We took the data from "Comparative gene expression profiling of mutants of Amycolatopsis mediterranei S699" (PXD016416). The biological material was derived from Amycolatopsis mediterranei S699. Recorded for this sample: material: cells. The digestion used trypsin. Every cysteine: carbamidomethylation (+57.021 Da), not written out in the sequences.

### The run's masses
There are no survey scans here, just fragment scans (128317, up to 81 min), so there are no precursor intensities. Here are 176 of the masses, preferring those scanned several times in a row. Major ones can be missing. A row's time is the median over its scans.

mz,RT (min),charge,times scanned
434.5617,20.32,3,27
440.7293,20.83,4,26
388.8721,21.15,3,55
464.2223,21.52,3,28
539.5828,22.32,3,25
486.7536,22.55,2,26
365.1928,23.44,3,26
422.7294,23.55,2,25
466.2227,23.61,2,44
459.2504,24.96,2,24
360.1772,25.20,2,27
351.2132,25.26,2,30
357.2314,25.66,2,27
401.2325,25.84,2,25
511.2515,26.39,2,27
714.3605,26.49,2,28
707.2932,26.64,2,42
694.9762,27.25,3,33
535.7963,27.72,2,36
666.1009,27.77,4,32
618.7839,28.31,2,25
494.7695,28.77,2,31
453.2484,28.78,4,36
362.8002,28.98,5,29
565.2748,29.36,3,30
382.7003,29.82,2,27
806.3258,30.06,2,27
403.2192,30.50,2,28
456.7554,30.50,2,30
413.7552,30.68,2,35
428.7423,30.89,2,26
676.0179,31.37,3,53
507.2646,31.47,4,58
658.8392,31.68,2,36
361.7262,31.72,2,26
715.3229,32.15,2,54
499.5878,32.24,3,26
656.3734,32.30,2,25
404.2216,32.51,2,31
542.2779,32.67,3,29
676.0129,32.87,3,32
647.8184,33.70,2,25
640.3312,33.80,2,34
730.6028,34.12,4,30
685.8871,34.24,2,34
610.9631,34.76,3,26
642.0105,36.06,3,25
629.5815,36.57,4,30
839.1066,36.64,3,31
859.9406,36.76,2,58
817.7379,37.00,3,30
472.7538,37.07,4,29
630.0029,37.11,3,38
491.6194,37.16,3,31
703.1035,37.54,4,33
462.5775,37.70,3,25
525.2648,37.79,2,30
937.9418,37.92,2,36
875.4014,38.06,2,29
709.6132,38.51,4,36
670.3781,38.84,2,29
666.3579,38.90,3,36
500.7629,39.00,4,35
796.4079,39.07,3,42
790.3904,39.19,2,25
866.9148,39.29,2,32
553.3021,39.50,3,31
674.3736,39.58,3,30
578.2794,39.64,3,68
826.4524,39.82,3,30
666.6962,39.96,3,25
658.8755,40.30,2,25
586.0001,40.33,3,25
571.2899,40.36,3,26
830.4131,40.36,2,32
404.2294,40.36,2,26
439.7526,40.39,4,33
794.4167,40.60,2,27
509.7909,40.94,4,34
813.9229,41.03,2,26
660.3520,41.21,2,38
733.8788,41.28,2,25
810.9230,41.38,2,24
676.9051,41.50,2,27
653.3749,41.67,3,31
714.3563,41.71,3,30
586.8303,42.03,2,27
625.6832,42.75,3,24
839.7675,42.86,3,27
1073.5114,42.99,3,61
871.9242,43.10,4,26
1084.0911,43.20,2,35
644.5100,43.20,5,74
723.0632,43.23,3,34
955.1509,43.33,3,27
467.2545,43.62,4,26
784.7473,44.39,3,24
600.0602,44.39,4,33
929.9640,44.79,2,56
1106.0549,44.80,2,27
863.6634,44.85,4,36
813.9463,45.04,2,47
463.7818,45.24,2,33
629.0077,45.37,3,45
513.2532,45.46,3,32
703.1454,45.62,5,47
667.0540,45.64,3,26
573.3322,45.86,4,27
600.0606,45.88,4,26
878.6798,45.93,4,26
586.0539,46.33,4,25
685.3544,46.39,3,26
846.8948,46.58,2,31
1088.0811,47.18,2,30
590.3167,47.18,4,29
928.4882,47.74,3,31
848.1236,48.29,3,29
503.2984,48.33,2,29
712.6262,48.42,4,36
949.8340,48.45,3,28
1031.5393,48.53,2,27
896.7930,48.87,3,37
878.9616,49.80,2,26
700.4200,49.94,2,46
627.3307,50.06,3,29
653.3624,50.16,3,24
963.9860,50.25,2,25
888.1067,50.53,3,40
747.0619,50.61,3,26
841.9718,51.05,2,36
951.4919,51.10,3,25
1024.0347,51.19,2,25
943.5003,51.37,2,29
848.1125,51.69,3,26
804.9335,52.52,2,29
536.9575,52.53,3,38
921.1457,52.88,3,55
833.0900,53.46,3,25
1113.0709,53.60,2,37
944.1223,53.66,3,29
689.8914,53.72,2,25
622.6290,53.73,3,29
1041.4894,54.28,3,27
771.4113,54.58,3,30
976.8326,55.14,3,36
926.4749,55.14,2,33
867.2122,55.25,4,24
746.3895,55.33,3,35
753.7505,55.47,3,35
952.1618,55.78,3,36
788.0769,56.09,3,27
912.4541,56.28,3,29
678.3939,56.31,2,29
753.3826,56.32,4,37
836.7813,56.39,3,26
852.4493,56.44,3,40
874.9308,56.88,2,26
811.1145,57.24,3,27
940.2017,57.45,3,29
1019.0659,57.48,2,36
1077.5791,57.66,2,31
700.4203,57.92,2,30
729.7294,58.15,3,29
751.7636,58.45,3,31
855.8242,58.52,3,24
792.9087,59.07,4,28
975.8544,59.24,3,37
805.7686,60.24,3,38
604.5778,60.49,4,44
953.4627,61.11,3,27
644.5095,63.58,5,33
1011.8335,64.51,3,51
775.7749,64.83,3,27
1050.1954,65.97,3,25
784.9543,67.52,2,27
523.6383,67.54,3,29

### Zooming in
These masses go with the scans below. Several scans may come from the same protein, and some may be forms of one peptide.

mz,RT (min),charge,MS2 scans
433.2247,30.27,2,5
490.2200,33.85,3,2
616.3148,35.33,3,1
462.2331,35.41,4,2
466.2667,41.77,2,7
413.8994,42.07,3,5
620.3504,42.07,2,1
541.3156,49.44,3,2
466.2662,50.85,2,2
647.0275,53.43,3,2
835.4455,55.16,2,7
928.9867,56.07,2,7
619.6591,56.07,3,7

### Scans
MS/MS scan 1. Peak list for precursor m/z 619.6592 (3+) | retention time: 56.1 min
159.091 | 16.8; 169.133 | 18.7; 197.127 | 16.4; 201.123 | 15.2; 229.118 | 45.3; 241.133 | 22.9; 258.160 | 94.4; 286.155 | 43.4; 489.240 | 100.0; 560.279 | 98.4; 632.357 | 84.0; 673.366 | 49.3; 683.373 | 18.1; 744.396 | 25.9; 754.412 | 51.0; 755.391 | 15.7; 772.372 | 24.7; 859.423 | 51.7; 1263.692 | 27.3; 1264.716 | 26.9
Possible identities:
  VEEITAELLDALAGQER | 90%
Protein: Cytochrome P450 (RAM_11270, A0A9R0NU84)
Fragment matches: 489.240 (y4), 560.279 (y5), 673.366 (y6), 744.396 (y7), 859.423 (y8), 229.118 (b2), 772.372 (b7), 286.155 (y2-H2O), 201.123 (a2)

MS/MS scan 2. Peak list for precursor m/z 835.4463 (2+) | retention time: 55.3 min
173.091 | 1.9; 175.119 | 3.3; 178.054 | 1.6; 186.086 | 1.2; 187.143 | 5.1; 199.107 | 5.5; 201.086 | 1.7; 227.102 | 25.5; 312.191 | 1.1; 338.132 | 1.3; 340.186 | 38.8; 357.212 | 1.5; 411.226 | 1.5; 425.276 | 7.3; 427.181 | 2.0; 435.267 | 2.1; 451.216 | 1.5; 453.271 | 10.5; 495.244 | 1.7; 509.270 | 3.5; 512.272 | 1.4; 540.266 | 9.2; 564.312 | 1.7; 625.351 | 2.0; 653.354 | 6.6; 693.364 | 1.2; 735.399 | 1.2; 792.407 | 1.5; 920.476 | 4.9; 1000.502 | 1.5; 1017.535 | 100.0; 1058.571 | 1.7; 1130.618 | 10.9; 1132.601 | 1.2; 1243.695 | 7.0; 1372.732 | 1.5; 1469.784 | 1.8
Possible identities:
  AEPELLPGAVEEFLR | 99%
Protein: Cytochrome P450 (RAM_11270, A0A9R0NU84)
Fragment matches: 175.119 (y1), 435.267 (y3), 564.312 (y4), 693.364 (y5), 920.476 (y8), 1017.535 (y9), 509.270 (y9++), 1130.618 (y10), 1243.695 (y11), 1372.732 (y12), 1469.784 (y13), 735.399 (y13++), 201.086 (b2), 427.181 (b4), 540.266 (b5), 653.354 (b6), 1000.502 (y9-NH3), 173.091 (a2), 512.272 (a5), 625.351 (a6), 199.107 (int EP-CO), 227.102 (int EP), 340.186 (int PEL), 453.271 (int PELL)

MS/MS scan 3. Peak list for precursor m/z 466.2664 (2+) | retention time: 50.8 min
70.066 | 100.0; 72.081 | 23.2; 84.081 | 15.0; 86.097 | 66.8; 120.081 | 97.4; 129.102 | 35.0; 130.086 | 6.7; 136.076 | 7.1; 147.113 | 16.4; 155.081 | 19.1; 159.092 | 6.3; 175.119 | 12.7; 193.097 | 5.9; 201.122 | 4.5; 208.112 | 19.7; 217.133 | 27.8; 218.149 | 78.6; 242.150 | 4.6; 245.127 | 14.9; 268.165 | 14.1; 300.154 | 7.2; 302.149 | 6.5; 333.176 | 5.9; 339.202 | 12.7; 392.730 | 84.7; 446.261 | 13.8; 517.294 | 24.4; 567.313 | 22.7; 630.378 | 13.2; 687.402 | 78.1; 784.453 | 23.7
Possible identities:
  FPGLALDAK | 99%
Protein: Cytochrome P450 (RAM_11270, A0A9R0NU84)
Fragment matches: 147.113 (y1), 218.149 (y2), 333.176 (y3), 446.261 (y4), 517.294 (y5), 630.378 (y6), 687.402 (y7), 784.453 (y8), 392.730 (y8++), 245.127 (b2), 302.149 (b3), 129.102 (y1-H2O), 130.086 (y1-NH3), 201.122 (y2-NH3), 217.133 (a2), 155.081 (int PG), 242.150 (int GLA), 268.165 (int PGL), 300.154 (int ALD), 339.202 (int PGLA), 567.313 (int PGLALD), 70.066 (imm(P)), 84.081 (imm(K-NH3)), 86.097 (imm(L/I)), 120.081 (imm(F))

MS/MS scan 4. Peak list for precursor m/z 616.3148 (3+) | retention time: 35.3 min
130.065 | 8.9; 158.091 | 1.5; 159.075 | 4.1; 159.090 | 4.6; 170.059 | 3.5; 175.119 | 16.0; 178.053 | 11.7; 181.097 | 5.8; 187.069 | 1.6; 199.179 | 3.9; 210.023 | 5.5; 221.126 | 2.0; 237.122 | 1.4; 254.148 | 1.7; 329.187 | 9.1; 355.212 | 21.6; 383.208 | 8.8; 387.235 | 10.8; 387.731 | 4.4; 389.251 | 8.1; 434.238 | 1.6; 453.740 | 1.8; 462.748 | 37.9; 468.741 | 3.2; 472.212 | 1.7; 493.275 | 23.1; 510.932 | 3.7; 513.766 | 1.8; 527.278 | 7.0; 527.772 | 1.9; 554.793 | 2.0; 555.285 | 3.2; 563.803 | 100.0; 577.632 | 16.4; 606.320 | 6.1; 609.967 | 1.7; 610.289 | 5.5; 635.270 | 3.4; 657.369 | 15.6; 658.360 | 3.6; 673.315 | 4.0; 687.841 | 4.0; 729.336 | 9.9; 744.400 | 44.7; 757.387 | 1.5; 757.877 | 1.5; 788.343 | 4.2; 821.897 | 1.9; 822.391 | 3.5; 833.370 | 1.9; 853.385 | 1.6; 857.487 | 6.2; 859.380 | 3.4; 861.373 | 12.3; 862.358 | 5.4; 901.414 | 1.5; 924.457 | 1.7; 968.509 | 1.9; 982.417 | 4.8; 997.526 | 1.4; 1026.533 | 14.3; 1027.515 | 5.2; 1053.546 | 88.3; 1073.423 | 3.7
Possible identities:
  DAERYPEPDRLDITR at M+1 | 90%
Protein: Cytochrome P450 (RAM_11270, A0A9R0NU84)
Fragment matches: 175.119 (y1), 389.251 (y3), 387.235 (y6++), 493.275 (y8++), 606.320 (y10++), 577.632 (y14+++), 187.069 (b2), 472.212 (b4), 635.270 (b5), 861.373 (b7), 729.336 (b12++), 158.091 (y1-NH3), 968.509 (y8-NH3), 757.387 (y12-NH3++), 159.075 (a2), 609.967 (p-H2O+++)

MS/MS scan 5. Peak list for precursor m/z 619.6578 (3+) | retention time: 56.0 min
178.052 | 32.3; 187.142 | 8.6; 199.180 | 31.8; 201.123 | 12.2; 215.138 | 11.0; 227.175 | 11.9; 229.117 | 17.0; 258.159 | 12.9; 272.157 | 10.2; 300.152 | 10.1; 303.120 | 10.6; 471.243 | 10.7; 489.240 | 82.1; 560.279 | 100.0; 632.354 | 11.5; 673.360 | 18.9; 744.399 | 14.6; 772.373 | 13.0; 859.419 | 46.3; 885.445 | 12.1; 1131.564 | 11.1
Same precursor as scan 1 and at about the same time. Shared peaks include scan 1's b2, b7, y4, y5, y6, y7 and y8.
Possible identities:
  VEEITAELLDALAGQER | 99%
Protein: Cytochrome P450 (RAM_11270, A0A9R0NU84)
Fragment matches: 489.240 (y4), 560.279 (y5), 673.360 (y6), 744.399 (y7), 859.419 (y8), 229.117 (b2), 471.243 (b4), 772.373 (b7), 885.445 (b8), 201.123 (a2), 187.142 (int IT-CO), 199.180 (int LL-CO), 215.138 (int IT), 227.175 (int LL), 300.152 (int LDA)

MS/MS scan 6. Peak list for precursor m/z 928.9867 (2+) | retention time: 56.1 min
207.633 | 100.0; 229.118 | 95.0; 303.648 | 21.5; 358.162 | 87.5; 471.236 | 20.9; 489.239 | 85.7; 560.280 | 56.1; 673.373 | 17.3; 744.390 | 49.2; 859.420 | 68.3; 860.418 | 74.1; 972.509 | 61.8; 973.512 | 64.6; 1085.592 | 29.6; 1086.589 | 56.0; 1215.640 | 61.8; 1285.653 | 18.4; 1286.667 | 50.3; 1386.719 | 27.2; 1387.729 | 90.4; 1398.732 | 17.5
Same neutral mass as scan 1, in a different charge state and at about the same time. The peaks in common include scan 1's b2, y4, y5, y6, y7 and y8.
Possible identities:
  VEEITAELLDALAGQER | 99%
Protein: Cytochrome P450 (RAM_11270, A0A9R0NU84)
Fragment matches: 489.239 (y4), 560.280 (y5), 673.373 (y6), 744.390 (y7), 859.420 (y8), 972.509 (y9), 1085.592 (y10), 1285.653 (y12), 1386.719 (y13), 229.118 (b2), 358.162 (b3), 471.236 (b4), 860.418 (y8 M+1), 973.512 (y9 M+1)

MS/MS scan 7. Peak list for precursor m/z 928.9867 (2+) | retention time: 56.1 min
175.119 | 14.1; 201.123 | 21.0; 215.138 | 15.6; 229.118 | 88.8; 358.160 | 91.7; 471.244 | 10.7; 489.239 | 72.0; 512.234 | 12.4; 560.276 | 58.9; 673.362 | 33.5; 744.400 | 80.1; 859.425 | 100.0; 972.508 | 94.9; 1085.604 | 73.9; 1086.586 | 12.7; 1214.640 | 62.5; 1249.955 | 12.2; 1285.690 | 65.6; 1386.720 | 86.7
The same precursor as scan 6 and at about the same time. Recurring here: that scan's y4, y5, y6, y7, y8, y9, y10 and y13.
Possible identities:
  VEEITAELLDALAGQER | 99%
Protein: Cytochrome P450 (RAM_11270, A0A9R0NU84)
Fragment matches: 175.119 (y1), 489.239 (y4), 560.276 (y5), 673.362 (y6), 744.400 (y7), 859.425 (y8), 972.508 (y9), 1085.604 (y10), 1214.640 (y11), 1386.720 (y13), 229.118 (b2), 358.160 (b3), 471.244 (b4), 201.123 (a2), 215.138 (int IT)

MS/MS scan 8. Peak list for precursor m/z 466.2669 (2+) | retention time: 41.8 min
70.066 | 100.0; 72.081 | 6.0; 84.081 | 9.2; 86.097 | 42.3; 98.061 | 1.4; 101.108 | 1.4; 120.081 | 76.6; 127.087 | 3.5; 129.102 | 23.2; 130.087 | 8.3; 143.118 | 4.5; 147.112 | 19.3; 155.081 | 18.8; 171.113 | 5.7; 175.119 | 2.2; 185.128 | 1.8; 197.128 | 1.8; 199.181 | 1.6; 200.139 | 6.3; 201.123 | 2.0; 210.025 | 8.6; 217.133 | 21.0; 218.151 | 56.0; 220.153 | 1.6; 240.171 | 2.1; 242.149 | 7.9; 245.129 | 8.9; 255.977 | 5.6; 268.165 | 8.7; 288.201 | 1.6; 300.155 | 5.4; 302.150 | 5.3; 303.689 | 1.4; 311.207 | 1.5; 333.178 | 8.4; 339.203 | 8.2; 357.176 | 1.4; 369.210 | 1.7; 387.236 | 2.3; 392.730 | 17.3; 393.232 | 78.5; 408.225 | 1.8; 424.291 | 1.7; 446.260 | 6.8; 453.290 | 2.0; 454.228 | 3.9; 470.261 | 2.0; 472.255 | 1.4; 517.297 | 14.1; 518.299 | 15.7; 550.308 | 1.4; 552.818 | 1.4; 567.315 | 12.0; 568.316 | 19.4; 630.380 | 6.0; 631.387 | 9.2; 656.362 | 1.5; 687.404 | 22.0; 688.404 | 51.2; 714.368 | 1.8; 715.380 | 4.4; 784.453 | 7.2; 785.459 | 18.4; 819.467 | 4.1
The same precursor as scan 3, but 9 min earlier. The peaks in common include scan 3's y2, y3, y4, y5, y6, y7, y8 and y8++.
Possible identities:
  FPGLALDAK | 99%
Protein: Cytochrome P450 (RAM_11270, A0A9R0NU84)
Fragment matches: 147.112 (y1), 218.151 (y2), 333.178 (y3), 446.260 (y4), 517.297 (y5), 630.380 (y6), 687.404 (y7), 784.453 (y8), 392.730 (y8++), 245.129 (b2), 302.150 (b3), 714.368 (b7), 129.102 (y1-H2O), 130.087 (y1-NH3), 200.139 (y2-H2O), 201.123 (y2-NH3), 217.133 (a2), 127.087 (int PG-CO), 143.118 (int GL-CO), 155.081 (int PG), 171.113 (int GL), 185.128 (int LA), 242.149 (int GLA), 268.165 (int PGL), 300.155 (int ALD), 339.203 (int PGLA), 567.315 (int PGLALD), 70.066 (imm(P)), 84.081 (imm(K-NH3)), 86.097 (imm(L/I)), 101.108 (imm(K)), 120.081 (imm(F))

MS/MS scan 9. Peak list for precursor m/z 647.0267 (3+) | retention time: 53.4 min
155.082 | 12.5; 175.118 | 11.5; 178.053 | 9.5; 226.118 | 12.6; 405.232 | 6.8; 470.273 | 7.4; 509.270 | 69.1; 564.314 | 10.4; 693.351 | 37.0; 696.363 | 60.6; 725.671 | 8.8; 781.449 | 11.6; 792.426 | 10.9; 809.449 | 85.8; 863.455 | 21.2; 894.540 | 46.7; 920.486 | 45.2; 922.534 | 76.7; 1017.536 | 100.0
Against scan 2, this peptide measures about 269.18 Da heavier. Shared peaks include that scan's y1, y4, y5, y8, y9 and y9++. Moved by the same mass: scan 2's b2 to 470.273 (b4 here), b4 to 696.363 (b6 here), b5 to 809.449 (b7 here), b6 to 922.534 (b8 here).
Possible identities:
  LRAEPELLPGAVEEFLR | 99%
Protein: Cytochrome P450 (RAM_11270, A0A9R0NU84)
Fragment matches: 175.118 (y1), 564.314 (y4), 693.351 (y5), 792.426 (y6), 863.455 (y7), 920.486 (y8), 1017.536 (y9), 509.270 (y9++), 470.273 (b4), 696.363 (b6), 809.449 (b7), 405.232 (b7++), 922.534 (b8), 894.540 (a8), 155.082 (int PG), 226.118 (int PGA)

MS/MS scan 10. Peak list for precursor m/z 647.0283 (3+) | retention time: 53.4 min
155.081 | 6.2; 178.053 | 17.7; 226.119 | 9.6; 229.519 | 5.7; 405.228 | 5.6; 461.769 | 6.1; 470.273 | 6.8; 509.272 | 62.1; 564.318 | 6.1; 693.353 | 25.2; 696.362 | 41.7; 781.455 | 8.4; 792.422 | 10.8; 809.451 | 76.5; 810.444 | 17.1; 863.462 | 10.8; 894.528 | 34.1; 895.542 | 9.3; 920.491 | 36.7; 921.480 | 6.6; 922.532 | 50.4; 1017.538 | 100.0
Same precursor as scan 9 and at about the same time. The peaks in common include scan 9's b8, y4, y5, y6, y7, y8, y9 and y9++.
Possible identities:
  LRAEPELLPGAVEEFLR | 99%
Protein: Cytochrome P450 (RAM_11270, A0A9R0NU84)
Fragment matches: 564.318 (y4), 693.353 (y5), 792.422 (y6), 863.462 (y7), 920.491 (y8), 1017.538 (y9), 509.272 (y9++), 470.273 (b4), 696.362 (b6), 809.451 (b7), 405.228 (b7++), 922.532 (b8), 461.769 (b8++), 781.455 (a7), 155.081 (int PG), 226.119 (int PGA)

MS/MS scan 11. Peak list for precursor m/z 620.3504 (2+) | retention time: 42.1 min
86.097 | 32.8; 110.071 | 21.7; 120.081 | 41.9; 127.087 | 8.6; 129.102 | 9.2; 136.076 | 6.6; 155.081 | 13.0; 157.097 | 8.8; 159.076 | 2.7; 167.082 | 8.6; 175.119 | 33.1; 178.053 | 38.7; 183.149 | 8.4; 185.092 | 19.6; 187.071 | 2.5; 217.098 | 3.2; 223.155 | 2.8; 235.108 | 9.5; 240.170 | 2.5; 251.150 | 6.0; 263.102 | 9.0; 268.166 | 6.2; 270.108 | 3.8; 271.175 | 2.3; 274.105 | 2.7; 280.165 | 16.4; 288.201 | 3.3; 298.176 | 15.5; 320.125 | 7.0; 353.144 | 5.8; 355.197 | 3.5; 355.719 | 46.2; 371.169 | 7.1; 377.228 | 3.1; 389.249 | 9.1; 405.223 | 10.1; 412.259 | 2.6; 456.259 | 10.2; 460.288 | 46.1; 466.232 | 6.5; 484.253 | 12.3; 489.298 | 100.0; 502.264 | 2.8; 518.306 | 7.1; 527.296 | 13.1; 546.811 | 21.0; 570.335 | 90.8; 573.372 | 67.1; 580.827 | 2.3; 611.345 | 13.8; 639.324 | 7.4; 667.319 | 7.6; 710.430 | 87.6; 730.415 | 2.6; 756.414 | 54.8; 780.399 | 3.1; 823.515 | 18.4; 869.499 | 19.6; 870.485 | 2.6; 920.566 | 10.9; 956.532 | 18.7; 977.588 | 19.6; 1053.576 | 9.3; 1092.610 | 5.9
Possible identities:
  FDGPIHLATLR | 90%
Protein: Cytochrome P450 (RAM_11270, A0A9R0NU84)
Fragment matches: 175.119 (y1), 288.201 (y2), 389.249 (y3), 460.288 (y4), 573.372 (y5), 710.430 (y6), 355.719 (y6++), 823.515 (y7), 412.259 (y7++), 920.566 (y8), 977.588 (y9), 489.298 (y9++), 1092.610 (y10), 546.811 (y10++), 263.102 (b2), 320.125 (b3), 667.319 (b6), 780.399 (b7), 271.175 (y2-NH3), 235.108 (a2), 639.324 (a6), 611.345 (p-H2O++), 127.087 (int GP-CO), 155.081 (int GP), 223.155 (int IH-CO), 251.150 (int IH), 268.166 (int GPI), 270.108 (int DGP), 405.223 (int GPIH), 86.097 (imm(L/I)), 110.071 (imm(H)), 120.081 (imm(F))
Apparently also in the isolation window: ADPSLWPQAVR (2+), giving 187.071 (b2), 570.335 (y5), 756.414 (y6), 869.499 (y7), 956.532 (y8), 1053.576 (y9)

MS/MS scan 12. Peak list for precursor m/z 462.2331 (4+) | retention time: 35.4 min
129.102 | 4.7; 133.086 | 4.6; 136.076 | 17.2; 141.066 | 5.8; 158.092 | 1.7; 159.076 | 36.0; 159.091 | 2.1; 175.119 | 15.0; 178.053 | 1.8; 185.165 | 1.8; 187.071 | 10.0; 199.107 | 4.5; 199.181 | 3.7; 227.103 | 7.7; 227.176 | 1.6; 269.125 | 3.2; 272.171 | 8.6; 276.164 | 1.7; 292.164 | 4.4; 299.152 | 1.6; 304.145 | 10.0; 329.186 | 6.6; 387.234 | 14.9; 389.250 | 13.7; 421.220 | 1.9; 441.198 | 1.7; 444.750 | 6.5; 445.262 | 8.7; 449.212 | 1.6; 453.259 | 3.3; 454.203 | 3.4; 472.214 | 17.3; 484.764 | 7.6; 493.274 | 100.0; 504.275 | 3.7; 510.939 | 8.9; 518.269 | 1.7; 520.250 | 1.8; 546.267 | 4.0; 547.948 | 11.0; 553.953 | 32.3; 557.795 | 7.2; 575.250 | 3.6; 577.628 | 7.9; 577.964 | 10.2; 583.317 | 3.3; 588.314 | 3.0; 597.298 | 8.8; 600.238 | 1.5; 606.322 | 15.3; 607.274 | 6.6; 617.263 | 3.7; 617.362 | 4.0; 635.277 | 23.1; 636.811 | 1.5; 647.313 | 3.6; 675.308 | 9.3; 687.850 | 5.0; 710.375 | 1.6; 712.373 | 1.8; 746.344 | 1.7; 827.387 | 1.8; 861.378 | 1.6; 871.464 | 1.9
Possible identities:
  DAERYPEPDRLDITR | 99%
Protein: Cytochrome P450 (RAM_11270, A0A9R0NU84)
Fragment matches: 175.119 (y1), 276.164 (y2), 389.250 (y3), 504.275 (y4), 617.362 (y5), 387.234 (y6++), 444.750 (y7++), 493.274 (y8++), 329.186 (y8+++), 557.795 (y9++), 606.322 (y10++), 687.850 (y11++), 510.939 (y12+++), 553.953 (y13+++), 577.628 (y14+++), 187.071 (b2), 472.214 (b4), 635.277 (b5), 861.378 (b7), 158.092 (y1-NH3), 871.464 (y7-NH3), 484.764 (y8-NH3++), 454.203 (b4-H2O), 617.263 (b5-H2O), 827.387 (b14-H2O++), 159.076 (a2), 199.107 (int PE-CO), 227.103 (int PE), 449.212 (int ERY), 520.250 (int AERY), 546.267 (int ERYP), 597.298 (int PDRLD), 136.076 (imm(Y)), 577.964 (y14+++ M+1)

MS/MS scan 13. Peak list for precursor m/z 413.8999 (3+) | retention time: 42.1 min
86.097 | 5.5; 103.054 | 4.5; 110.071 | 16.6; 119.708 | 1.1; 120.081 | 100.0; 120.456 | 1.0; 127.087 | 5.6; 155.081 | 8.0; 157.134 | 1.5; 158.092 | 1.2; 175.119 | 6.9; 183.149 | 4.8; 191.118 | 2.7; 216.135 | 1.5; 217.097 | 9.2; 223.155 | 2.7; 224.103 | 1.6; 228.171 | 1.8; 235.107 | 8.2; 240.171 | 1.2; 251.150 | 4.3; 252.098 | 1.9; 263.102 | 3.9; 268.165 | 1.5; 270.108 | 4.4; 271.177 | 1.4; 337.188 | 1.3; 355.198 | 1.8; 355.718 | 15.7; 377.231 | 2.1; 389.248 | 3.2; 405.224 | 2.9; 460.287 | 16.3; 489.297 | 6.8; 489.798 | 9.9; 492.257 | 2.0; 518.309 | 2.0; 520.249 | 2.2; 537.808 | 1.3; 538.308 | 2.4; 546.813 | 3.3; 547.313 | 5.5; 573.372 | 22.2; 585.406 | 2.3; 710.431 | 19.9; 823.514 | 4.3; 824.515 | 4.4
The same neutral mass as scan 11, at another charge and at about the same time. Shared peaks include that scan's y3, y4, y5, y6, y6++, y7, y9++ and y10++.
Possible identities:
  FDGPIHLATLR | 99%
Protein: Cytochrome P450 (RAM_11270, A0A9R0NU84)
Fragment matches: 175.119 (y1), 389.248 (y3), 460.287 (y4), 573.372 (y5), 710.431 (y6), 355.718 (y6++), 823.514 (y7), 489.297 (y9++), 546.813 (y10++), 263.102 (b2), 158.092 (y1-NH3), 271.177 (y2-NH3), 537.808 (y10-H2O++), 235.107 (a2), 127.087 (int GP-CO), 155.081 (int GP), 223.155 (int IH-CO), 251.150 (int IH), 268.165 (int GPI), 270.108 (int DGP), 405.224 (int GPIH), 86.097 (imm(L/I)), 110.071 (imm(H)), 120.081 (imm(F)), 824.515 (y7 M+1)

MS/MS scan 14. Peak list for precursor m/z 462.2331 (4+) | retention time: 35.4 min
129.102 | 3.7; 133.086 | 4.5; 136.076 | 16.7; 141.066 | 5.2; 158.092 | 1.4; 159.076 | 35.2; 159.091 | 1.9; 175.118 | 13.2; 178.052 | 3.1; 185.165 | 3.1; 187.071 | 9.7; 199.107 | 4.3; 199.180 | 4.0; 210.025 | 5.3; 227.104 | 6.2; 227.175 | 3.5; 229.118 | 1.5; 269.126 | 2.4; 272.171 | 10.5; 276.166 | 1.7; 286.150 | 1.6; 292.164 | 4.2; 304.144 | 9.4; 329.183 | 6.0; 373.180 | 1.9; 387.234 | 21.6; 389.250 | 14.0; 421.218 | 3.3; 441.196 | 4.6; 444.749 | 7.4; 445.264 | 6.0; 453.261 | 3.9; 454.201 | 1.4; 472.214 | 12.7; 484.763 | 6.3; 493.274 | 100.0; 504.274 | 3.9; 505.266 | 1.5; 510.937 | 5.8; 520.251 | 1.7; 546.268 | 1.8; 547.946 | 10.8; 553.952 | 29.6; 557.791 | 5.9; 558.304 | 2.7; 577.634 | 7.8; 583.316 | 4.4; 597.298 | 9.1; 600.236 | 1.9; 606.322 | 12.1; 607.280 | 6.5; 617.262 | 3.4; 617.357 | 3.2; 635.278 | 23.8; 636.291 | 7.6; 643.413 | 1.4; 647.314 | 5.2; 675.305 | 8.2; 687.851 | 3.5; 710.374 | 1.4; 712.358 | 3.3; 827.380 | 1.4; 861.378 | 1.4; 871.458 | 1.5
The same precursor as scan 12 and at about the same time. Recurring here: that scan's y8++, y8+++, y9++, y10++, y11++, y12+++, y13+++ and y14+++.
Possible identities:
  DAERYPEPDRLDITR | 99%
Protein: Cytochrome P450 (RAM_11270, A0A9R0NU84)
Fragment matches: 175.118 (y1), 276.166 (y2), 389.250 (y3), 504.274 (y4), 617.357 (y5), 387.234 (y6++), 444.749 (y7++), 493.274 (y8++), 329.183 (y8+++), 557.791 (y9++), 606.322 (y10++), 687.851 (y11++), 510.937 (y12+++), 553.952 (y13+++), 577.634 (y14+++), 187.071 (b2), 472.214 (b4), 635.278 (b5), 861.378 (b7), 158.092 (y1-NH3), 871.458 (y7-NH3), 484.763 (y8-NH3++), 454.201 (b4-H2O), 617.262 (b5-H2O), 159.076 (a2), 607.280 (a5), 199.107 (int PE-CO), 227.104 (int PE), 229.118 (int LD), 286.150 (int ER), 520.251 (int AERY), 546.268 (int ERYP), 597.298 (int PDRLD), 136.076 (imm(Y))

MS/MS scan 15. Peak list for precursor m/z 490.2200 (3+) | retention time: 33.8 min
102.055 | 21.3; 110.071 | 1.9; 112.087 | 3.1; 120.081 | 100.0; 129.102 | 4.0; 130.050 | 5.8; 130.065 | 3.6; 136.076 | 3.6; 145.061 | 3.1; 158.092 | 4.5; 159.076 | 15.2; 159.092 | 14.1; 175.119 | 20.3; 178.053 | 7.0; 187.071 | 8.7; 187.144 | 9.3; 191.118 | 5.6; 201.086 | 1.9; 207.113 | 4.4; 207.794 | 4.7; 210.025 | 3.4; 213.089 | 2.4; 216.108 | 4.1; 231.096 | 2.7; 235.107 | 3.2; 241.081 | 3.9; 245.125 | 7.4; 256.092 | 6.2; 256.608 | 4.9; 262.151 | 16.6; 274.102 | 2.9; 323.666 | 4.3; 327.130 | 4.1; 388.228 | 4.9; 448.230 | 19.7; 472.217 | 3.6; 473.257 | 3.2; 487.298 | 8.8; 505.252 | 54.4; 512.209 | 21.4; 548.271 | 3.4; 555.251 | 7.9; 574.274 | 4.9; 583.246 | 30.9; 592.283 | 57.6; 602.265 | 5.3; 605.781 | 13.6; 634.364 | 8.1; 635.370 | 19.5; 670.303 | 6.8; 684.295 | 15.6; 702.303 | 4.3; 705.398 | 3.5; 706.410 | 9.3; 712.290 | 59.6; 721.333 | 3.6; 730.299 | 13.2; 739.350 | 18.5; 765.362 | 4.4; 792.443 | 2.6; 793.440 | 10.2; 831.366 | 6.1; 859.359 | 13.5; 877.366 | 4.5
Possible identities:
  EEDRAEFSGWSR | 99%
Protein: Cytochrome P450 (RAM_11270, A0A9R0NU84)
Fragment matches: 175.119 (y1), 262.151 (y2), 448.230 (y3), 505.252 (y4), 592.283 (y5), 739.350 (y6), 548.271 (y9++), 605.781 (y10++), 670.303 (y11++), 730.299 (b6), 877.366 (b7), 158.092 (y1-NH3), 245.125 (y2-NH3), 216.108 (y3-NH3++), 574.274 (y5-H2O), 241.081 (b2-H2O), 512.209 (b4-H2O), 256.608 (b4-H2O++), 583.246 (b5-H2O), 712.290 (b6-H2O), 859.359 (b7-H2O), 102.055 (a1), 231.096 (a2), 702.303 (a6), 145.061 (int SG), 201.086 (int AE), 207.113 (int FS-CO), 235.107 (int FS), 472.217 (int EDRA), 112.087 (imm(R-NH3)), 120.081 (imm(F)), 159.092 (imm(W))
Apparently also in the isolation window: DASAFVVNR (2+), giving 187.071 (b2), 274.102 (b3), 388.228 (y3), 487.298 (y4), 634.364 (y5), 705.398 (y6)

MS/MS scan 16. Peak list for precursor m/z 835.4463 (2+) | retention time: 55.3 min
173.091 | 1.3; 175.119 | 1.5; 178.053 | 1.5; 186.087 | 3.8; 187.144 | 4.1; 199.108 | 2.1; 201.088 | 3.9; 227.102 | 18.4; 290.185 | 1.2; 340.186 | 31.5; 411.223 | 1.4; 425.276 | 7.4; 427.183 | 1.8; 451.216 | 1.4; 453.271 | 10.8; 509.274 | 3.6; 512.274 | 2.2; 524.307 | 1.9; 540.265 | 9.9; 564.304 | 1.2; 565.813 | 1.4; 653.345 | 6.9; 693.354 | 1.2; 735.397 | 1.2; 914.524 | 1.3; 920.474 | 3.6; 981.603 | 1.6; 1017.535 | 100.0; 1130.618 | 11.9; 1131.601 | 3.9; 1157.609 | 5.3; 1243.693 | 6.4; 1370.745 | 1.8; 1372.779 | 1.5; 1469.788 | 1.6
Same precursor as scan 2 and at about the same time. The peaks in common include that scan's y5, y8, y9, y9++, y10, y11, y13 and y13++.
Possible identities:
  AEPELLPGAVEEFLR | 99%
Protein: Cytochrome P450 (RAM_11270, A0A9R0NU84)
Fragment matches: 175.119 (y1), 564.304 (y4), 693.354 (y5), 920.474 (y8), 1017.535 (y9), 509.274 (y9++), 1130.618 (y10), 565.813 (y10++), 1243.693 (y11), 1469.788 (y13), 735.397 (y13++), 201.088 (b2), 427.183 (b4), 540.265 (b5), 653.345 (b6), 173.091 (a2), 199.108 (int EP-CO), 227.102 (int EP), 340.186 (int PEL), 453.271 (int PELL)

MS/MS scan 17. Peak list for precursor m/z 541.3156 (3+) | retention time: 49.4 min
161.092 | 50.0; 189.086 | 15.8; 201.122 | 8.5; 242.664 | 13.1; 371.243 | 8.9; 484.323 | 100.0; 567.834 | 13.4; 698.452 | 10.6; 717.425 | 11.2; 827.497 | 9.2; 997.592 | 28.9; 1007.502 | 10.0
Possible identities:
  TSSLVHGLETLPVRL | 90%
Protein: Cytochrome P450 (RAM_11270, A0A9R0NU84)
Fragment matches: 484.323 (y4), 242.664 (y4++), 698.452 (y6), 827.497 (y7), 997.592 (y9), 567.834 (y10++), 717.425 (y13++), 189.086 (b2), 161.092 (a2), 201.122 (int SL)

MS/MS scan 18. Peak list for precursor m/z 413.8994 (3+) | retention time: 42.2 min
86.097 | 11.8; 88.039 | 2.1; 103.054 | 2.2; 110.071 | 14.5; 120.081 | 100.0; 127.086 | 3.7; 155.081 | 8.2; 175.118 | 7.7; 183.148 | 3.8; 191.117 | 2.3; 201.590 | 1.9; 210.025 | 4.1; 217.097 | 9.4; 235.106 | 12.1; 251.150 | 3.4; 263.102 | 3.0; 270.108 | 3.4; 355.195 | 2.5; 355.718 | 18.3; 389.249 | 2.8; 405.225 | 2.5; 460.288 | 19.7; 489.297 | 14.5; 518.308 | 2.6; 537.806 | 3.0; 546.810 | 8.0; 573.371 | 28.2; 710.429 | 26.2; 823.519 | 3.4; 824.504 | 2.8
The same precursor as scan 13 and at about the same time. Shared peaks include that scan's y3, y4, y5, y6, y6++, y7, y9++ and y10++.
Possible identities:
  FDGPIHLATLR | 99%
Protein: Cytochrome P450 (RAM_11270, A0A9R0NU84)
Fragment matches: 175.118 (y1), 389.249 (y3), 460.288 (y4), 573.371 (y5), 710.429 (y6), 355.718 (y6++), 823.519 (y7), 489.297 (y9++), 546.810 (y10++), 263.102 (b2), 537.806 (y10-H2O++), 235.106 (a2), 127.086 (int GP-CO), 155.081 (int GP), 251.150 (int IH), 270.108 (int DGP), 405.225 (int GPIH), 86.097 (imm(L/I)), 88.039 (imm(D)), 110.071 (imm(H)), 120.081 (imm(F))

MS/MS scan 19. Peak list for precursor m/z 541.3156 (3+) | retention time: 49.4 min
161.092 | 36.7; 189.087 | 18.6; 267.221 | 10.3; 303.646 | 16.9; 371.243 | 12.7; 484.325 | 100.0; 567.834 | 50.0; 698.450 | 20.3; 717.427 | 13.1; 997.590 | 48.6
The same precursor as scan 17 and at about the same time. Shared peaks include scan 17's b2, y4, y6, y9, y10++ and y13++.
Possible identities:
  TSSLVHGLETLPVRL | 90%
Protein: Cytochrome P450 (RAM_11270, A0A9R0NU84)
Fragment matches: 484.325 (y4), 698.450 (y6), 997.590 (y9), 567.834 (y10++), 717.427 (y13++), 189.087 (b2), 161.092 (a2)

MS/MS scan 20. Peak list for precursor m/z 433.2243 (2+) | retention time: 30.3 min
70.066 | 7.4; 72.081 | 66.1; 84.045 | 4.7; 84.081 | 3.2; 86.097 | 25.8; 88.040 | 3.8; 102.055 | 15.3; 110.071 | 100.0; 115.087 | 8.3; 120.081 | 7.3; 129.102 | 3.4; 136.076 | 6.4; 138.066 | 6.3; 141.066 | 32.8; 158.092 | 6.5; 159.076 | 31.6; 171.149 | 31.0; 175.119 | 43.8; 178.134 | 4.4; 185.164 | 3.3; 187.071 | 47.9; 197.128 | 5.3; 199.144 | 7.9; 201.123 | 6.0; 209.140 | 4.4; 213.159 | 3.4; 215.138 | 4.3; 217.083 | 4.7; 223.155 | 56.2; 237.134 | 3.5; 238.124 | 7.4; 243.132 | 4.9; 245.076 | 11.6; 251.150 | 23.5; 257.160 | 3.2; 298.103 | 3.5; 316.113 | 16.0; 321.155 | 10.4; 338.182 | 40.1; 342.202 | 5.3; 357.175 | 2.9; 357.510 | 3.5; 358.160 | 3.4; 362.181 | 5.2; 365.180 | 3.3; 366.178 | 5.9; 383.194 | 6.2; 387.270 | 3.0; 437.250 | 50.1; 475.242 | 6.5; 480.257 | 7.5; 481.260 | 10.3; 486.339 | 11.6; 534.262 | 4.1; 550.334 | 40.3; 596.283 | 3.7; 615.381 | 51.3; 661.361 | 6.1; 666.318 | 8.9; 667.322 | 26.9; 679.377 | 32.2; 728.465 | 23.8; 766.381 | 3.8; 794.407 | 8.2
Possible identities:
  ADELVYR | 99%
Protein: Cytochrome P450 (RAM_11270, A0A9R0NU84)
Fragment matches: 175.119 (y1), 338.182 (y2), 437.250 (y3), 550.334 (y4), 679.377 (y5), 794.407 (y6), 187.071 (b2), 316.113 (b3), 158.092 (y1-NH3), 321.155 (y2-NH3), 661.361 (y5-H2O), 298.103 (b3-H2O), 159.076 (a2), 185.164 (int LV-CO), 213.159 (int LV), 215.138 (int EL-CO), 217.083 (int DE-CO), 243.132 (int EL), 245.076 (int DE), 342.202 (int ELV), 358.160 (int DEL), 72.081 (imm(V)), 84.045 (imm(E-H2O)), 86.097 (imm(L/I)), 88.040 (imm(D)), 102.055 (imm(E)), 136.076 (imm(Y))
Apparently also in the isolation window: HIEVIVR (2+), giving 251.150 (b2), 387.270 (y3), 486.339 (y4), 615.381 (y5), 728.465 (y6)

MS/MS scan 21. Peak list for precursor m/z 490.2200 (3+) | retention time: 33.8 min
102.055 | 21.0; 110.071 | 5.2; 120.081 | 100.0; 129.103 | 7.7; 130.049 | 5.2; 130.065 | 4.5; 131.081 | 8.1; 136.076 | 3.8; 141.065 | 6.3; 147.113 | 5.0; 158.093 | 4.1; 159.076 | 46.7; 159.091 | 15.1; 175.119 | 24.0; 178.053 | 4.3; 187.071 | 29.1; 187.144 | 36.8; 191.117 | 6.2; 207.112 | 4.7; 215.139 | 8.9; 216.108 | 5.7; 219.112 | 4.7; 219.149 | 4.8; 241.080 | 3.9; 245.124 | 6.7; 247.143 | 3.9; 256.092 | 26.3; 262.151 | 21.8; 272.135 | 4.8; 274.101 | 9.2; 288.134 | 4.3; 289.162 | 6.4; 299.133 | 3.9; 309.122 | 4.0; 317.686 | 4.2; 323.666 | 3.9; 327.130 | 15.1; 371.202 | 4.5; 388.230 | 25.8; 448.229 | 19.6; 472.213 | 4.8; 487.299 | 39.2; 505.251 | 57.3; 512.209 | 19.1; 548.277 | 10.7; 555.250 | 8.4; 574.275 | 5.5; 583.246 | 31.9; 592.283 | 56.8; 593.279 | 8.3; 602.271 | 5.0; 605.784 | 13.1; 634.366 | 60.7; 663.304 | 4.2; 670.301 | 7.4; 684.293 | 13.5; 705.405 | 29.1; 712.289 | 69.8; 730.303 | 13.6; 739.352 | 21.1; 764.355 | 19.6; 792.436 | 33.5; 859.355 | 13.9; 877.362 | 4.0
Same precursor as scan 15 and at about the same time. The peaks in common include scan 15's y1, y2, y3, y4, y5, y6, y10++ and y11++.
Possible identities:
  EEDRAEFSGWSR | 99%
Protein: Cytochrome P450 (RAM_11270, A0A9R0NU84)
Fragment matches: 175.119 (y1), 262.151 (y2), 448.229 (y3), 505.251 (y4), 592.283 (y5), 739.352 (y6), 605.784 (y10++), 670.301 (y11++), 730.303 (b6), 877.362 (b7), 158.093 (y1-NH3), 245.124 (y2-NH3), 216.108 (y3-NH3++), 574.275 (y5-H2O), 288.134 (y5-NH3++), 241.080 (b2-H2O), 512.209 (b4-H2O), 583.246 (b5-H2O), 712.289 (b6-H2O), 859.355 (b7-H2O), 102.055 (a1), 272.135 (int DR), 472.213 (int EDRA), 120.081 (imm(F)), 159.091 (imm(W))
Apparently also in the isolation window: DASAFVVNR (2+), giving 187.071 (b2), 274.101 (b3), 289.162 (y2), 388.230 (y3), 487.299 (y4), 634.366 (y5), 705.405 (y6), 792.436 (y7)

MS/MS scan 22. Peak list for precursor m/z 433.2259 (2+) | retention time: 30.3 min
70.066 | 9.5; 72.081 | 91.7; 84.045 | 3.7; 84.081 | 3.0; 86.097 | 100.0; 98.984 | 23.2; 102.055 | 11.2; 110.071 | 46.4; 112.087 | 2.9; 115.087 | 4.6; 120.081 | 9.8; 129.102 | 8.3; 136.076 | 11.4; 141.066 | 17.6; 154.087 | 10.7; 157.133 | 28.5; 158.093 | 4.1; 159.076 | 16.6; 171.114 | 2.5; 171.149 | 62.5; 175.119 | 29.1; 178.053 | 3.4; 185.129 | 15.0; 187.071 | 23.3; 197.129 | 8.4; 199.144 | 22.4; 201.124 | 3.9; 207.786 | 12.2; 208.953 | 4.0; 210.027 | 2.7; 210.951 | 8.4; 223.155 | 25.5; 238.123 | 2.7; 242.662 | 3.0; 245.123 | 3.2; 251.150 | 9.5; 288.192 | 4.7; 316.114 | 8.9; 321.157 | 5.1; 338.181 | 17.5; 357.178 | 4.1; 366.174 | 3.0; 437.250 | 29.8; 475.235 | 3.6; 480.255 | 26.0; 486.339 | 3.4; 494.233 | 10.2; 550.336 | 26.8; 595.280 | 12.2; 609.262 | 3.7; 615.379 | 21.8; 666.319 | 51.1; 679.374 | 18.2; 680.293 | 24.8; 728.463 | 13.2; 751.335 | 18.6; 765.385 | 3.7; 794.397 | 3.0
The same precursor as scan 20 and at about the same time. The peaks in common include scan 20's b2, b3, y1, y2, y3, y4, y5 and y6.
Possible identities:
  ADELVYR | 99%
Protein: Cytochrome P450 (RAM_11270, A0A9R0NU84)
Fragment matches: 175.119 (y1), 338.181 (y2), 437.250 (y3), 550.336 (y4), 679.374 (y5), 794.397 (y6), 187.071 (b2), 316.114 (b3), 158.093 (y1-NH3), 321.157 (y2-NH3), 159.076 (a2), 72.081 (imm(V)), 84.045 (imm(E-H2O)), 86.097 (imm(L/I)), 102.055 (imm(E)), 112.087 (imm(R-NH3)), 136.076 (imm(Y))
Apparently also in the isolation window: VVADAFSR (2+), giving 199.144 (b2), 480.255 (y4), 595.280 (y5), 666.319 (y6), 765.385 (y7)

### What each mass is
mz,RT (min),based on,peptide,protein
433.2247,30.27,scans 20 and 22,ADELVYR,Cytochrome P450 (A0A9R0NU84)
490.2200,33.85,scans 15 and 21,EEDRAEFSGWSR,Cytochrome P450 (A0A9R0NU84)
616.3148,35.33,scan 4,DAERYPEPDRLDITR at M+1,Cytochrome P450 (A0A9R0NU84)
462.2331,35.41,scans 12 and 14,DAERYPEPDRLDITR,Cytochrome P450 (A0A9R0NU84)
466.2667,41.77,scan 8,FPGLALDAK,Cytochrome P450 (A0A9R0NU84)
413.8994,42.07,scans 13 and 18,FDGPIHLATLR,Cytochrome P450 (A0A9R0NU84)
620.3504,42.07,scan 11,FDGPIHLATLR,Cytochrome P450 (A0A9R0NU84)
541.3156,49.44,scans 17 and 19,TSSLVHGLETLPVRL,Cytochrome P450 (A0A9R0NU84)
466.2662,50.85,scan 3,FPGLALDAK,Cytochrome P450 (A0A9R0NU84)
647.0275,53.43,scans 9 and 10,LRAEPELLPGAVEEFLR,Cytochrome P450 (A0A9R0NU84)
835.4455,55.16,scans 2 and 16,AEPELLPGAVEEFLR,Cytochrome P450 (A0A9R0NU84)
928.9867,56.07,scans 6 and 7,VEEITAELLDALAGQER,Cytochrome P450 (A0A9R0NU84)
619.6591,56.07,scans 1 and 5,VEEITAELLDALAGQER,Cytochrome P450 (A0A9R0NU84)

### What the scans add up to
- Scans 1, 2, 3, 4, 5, 6, 7, 8, 9, 10, 11, 12, 13, 14, 15, 16, 17, 18, 19, 20, 21 and 22: 9 peptides of Cytochrome P450 (RAM_11270, A0A9R0NU84). These scans cover residues 123-139, 163-174, 267-294, 323-337 and 373-403 of its 403 residues.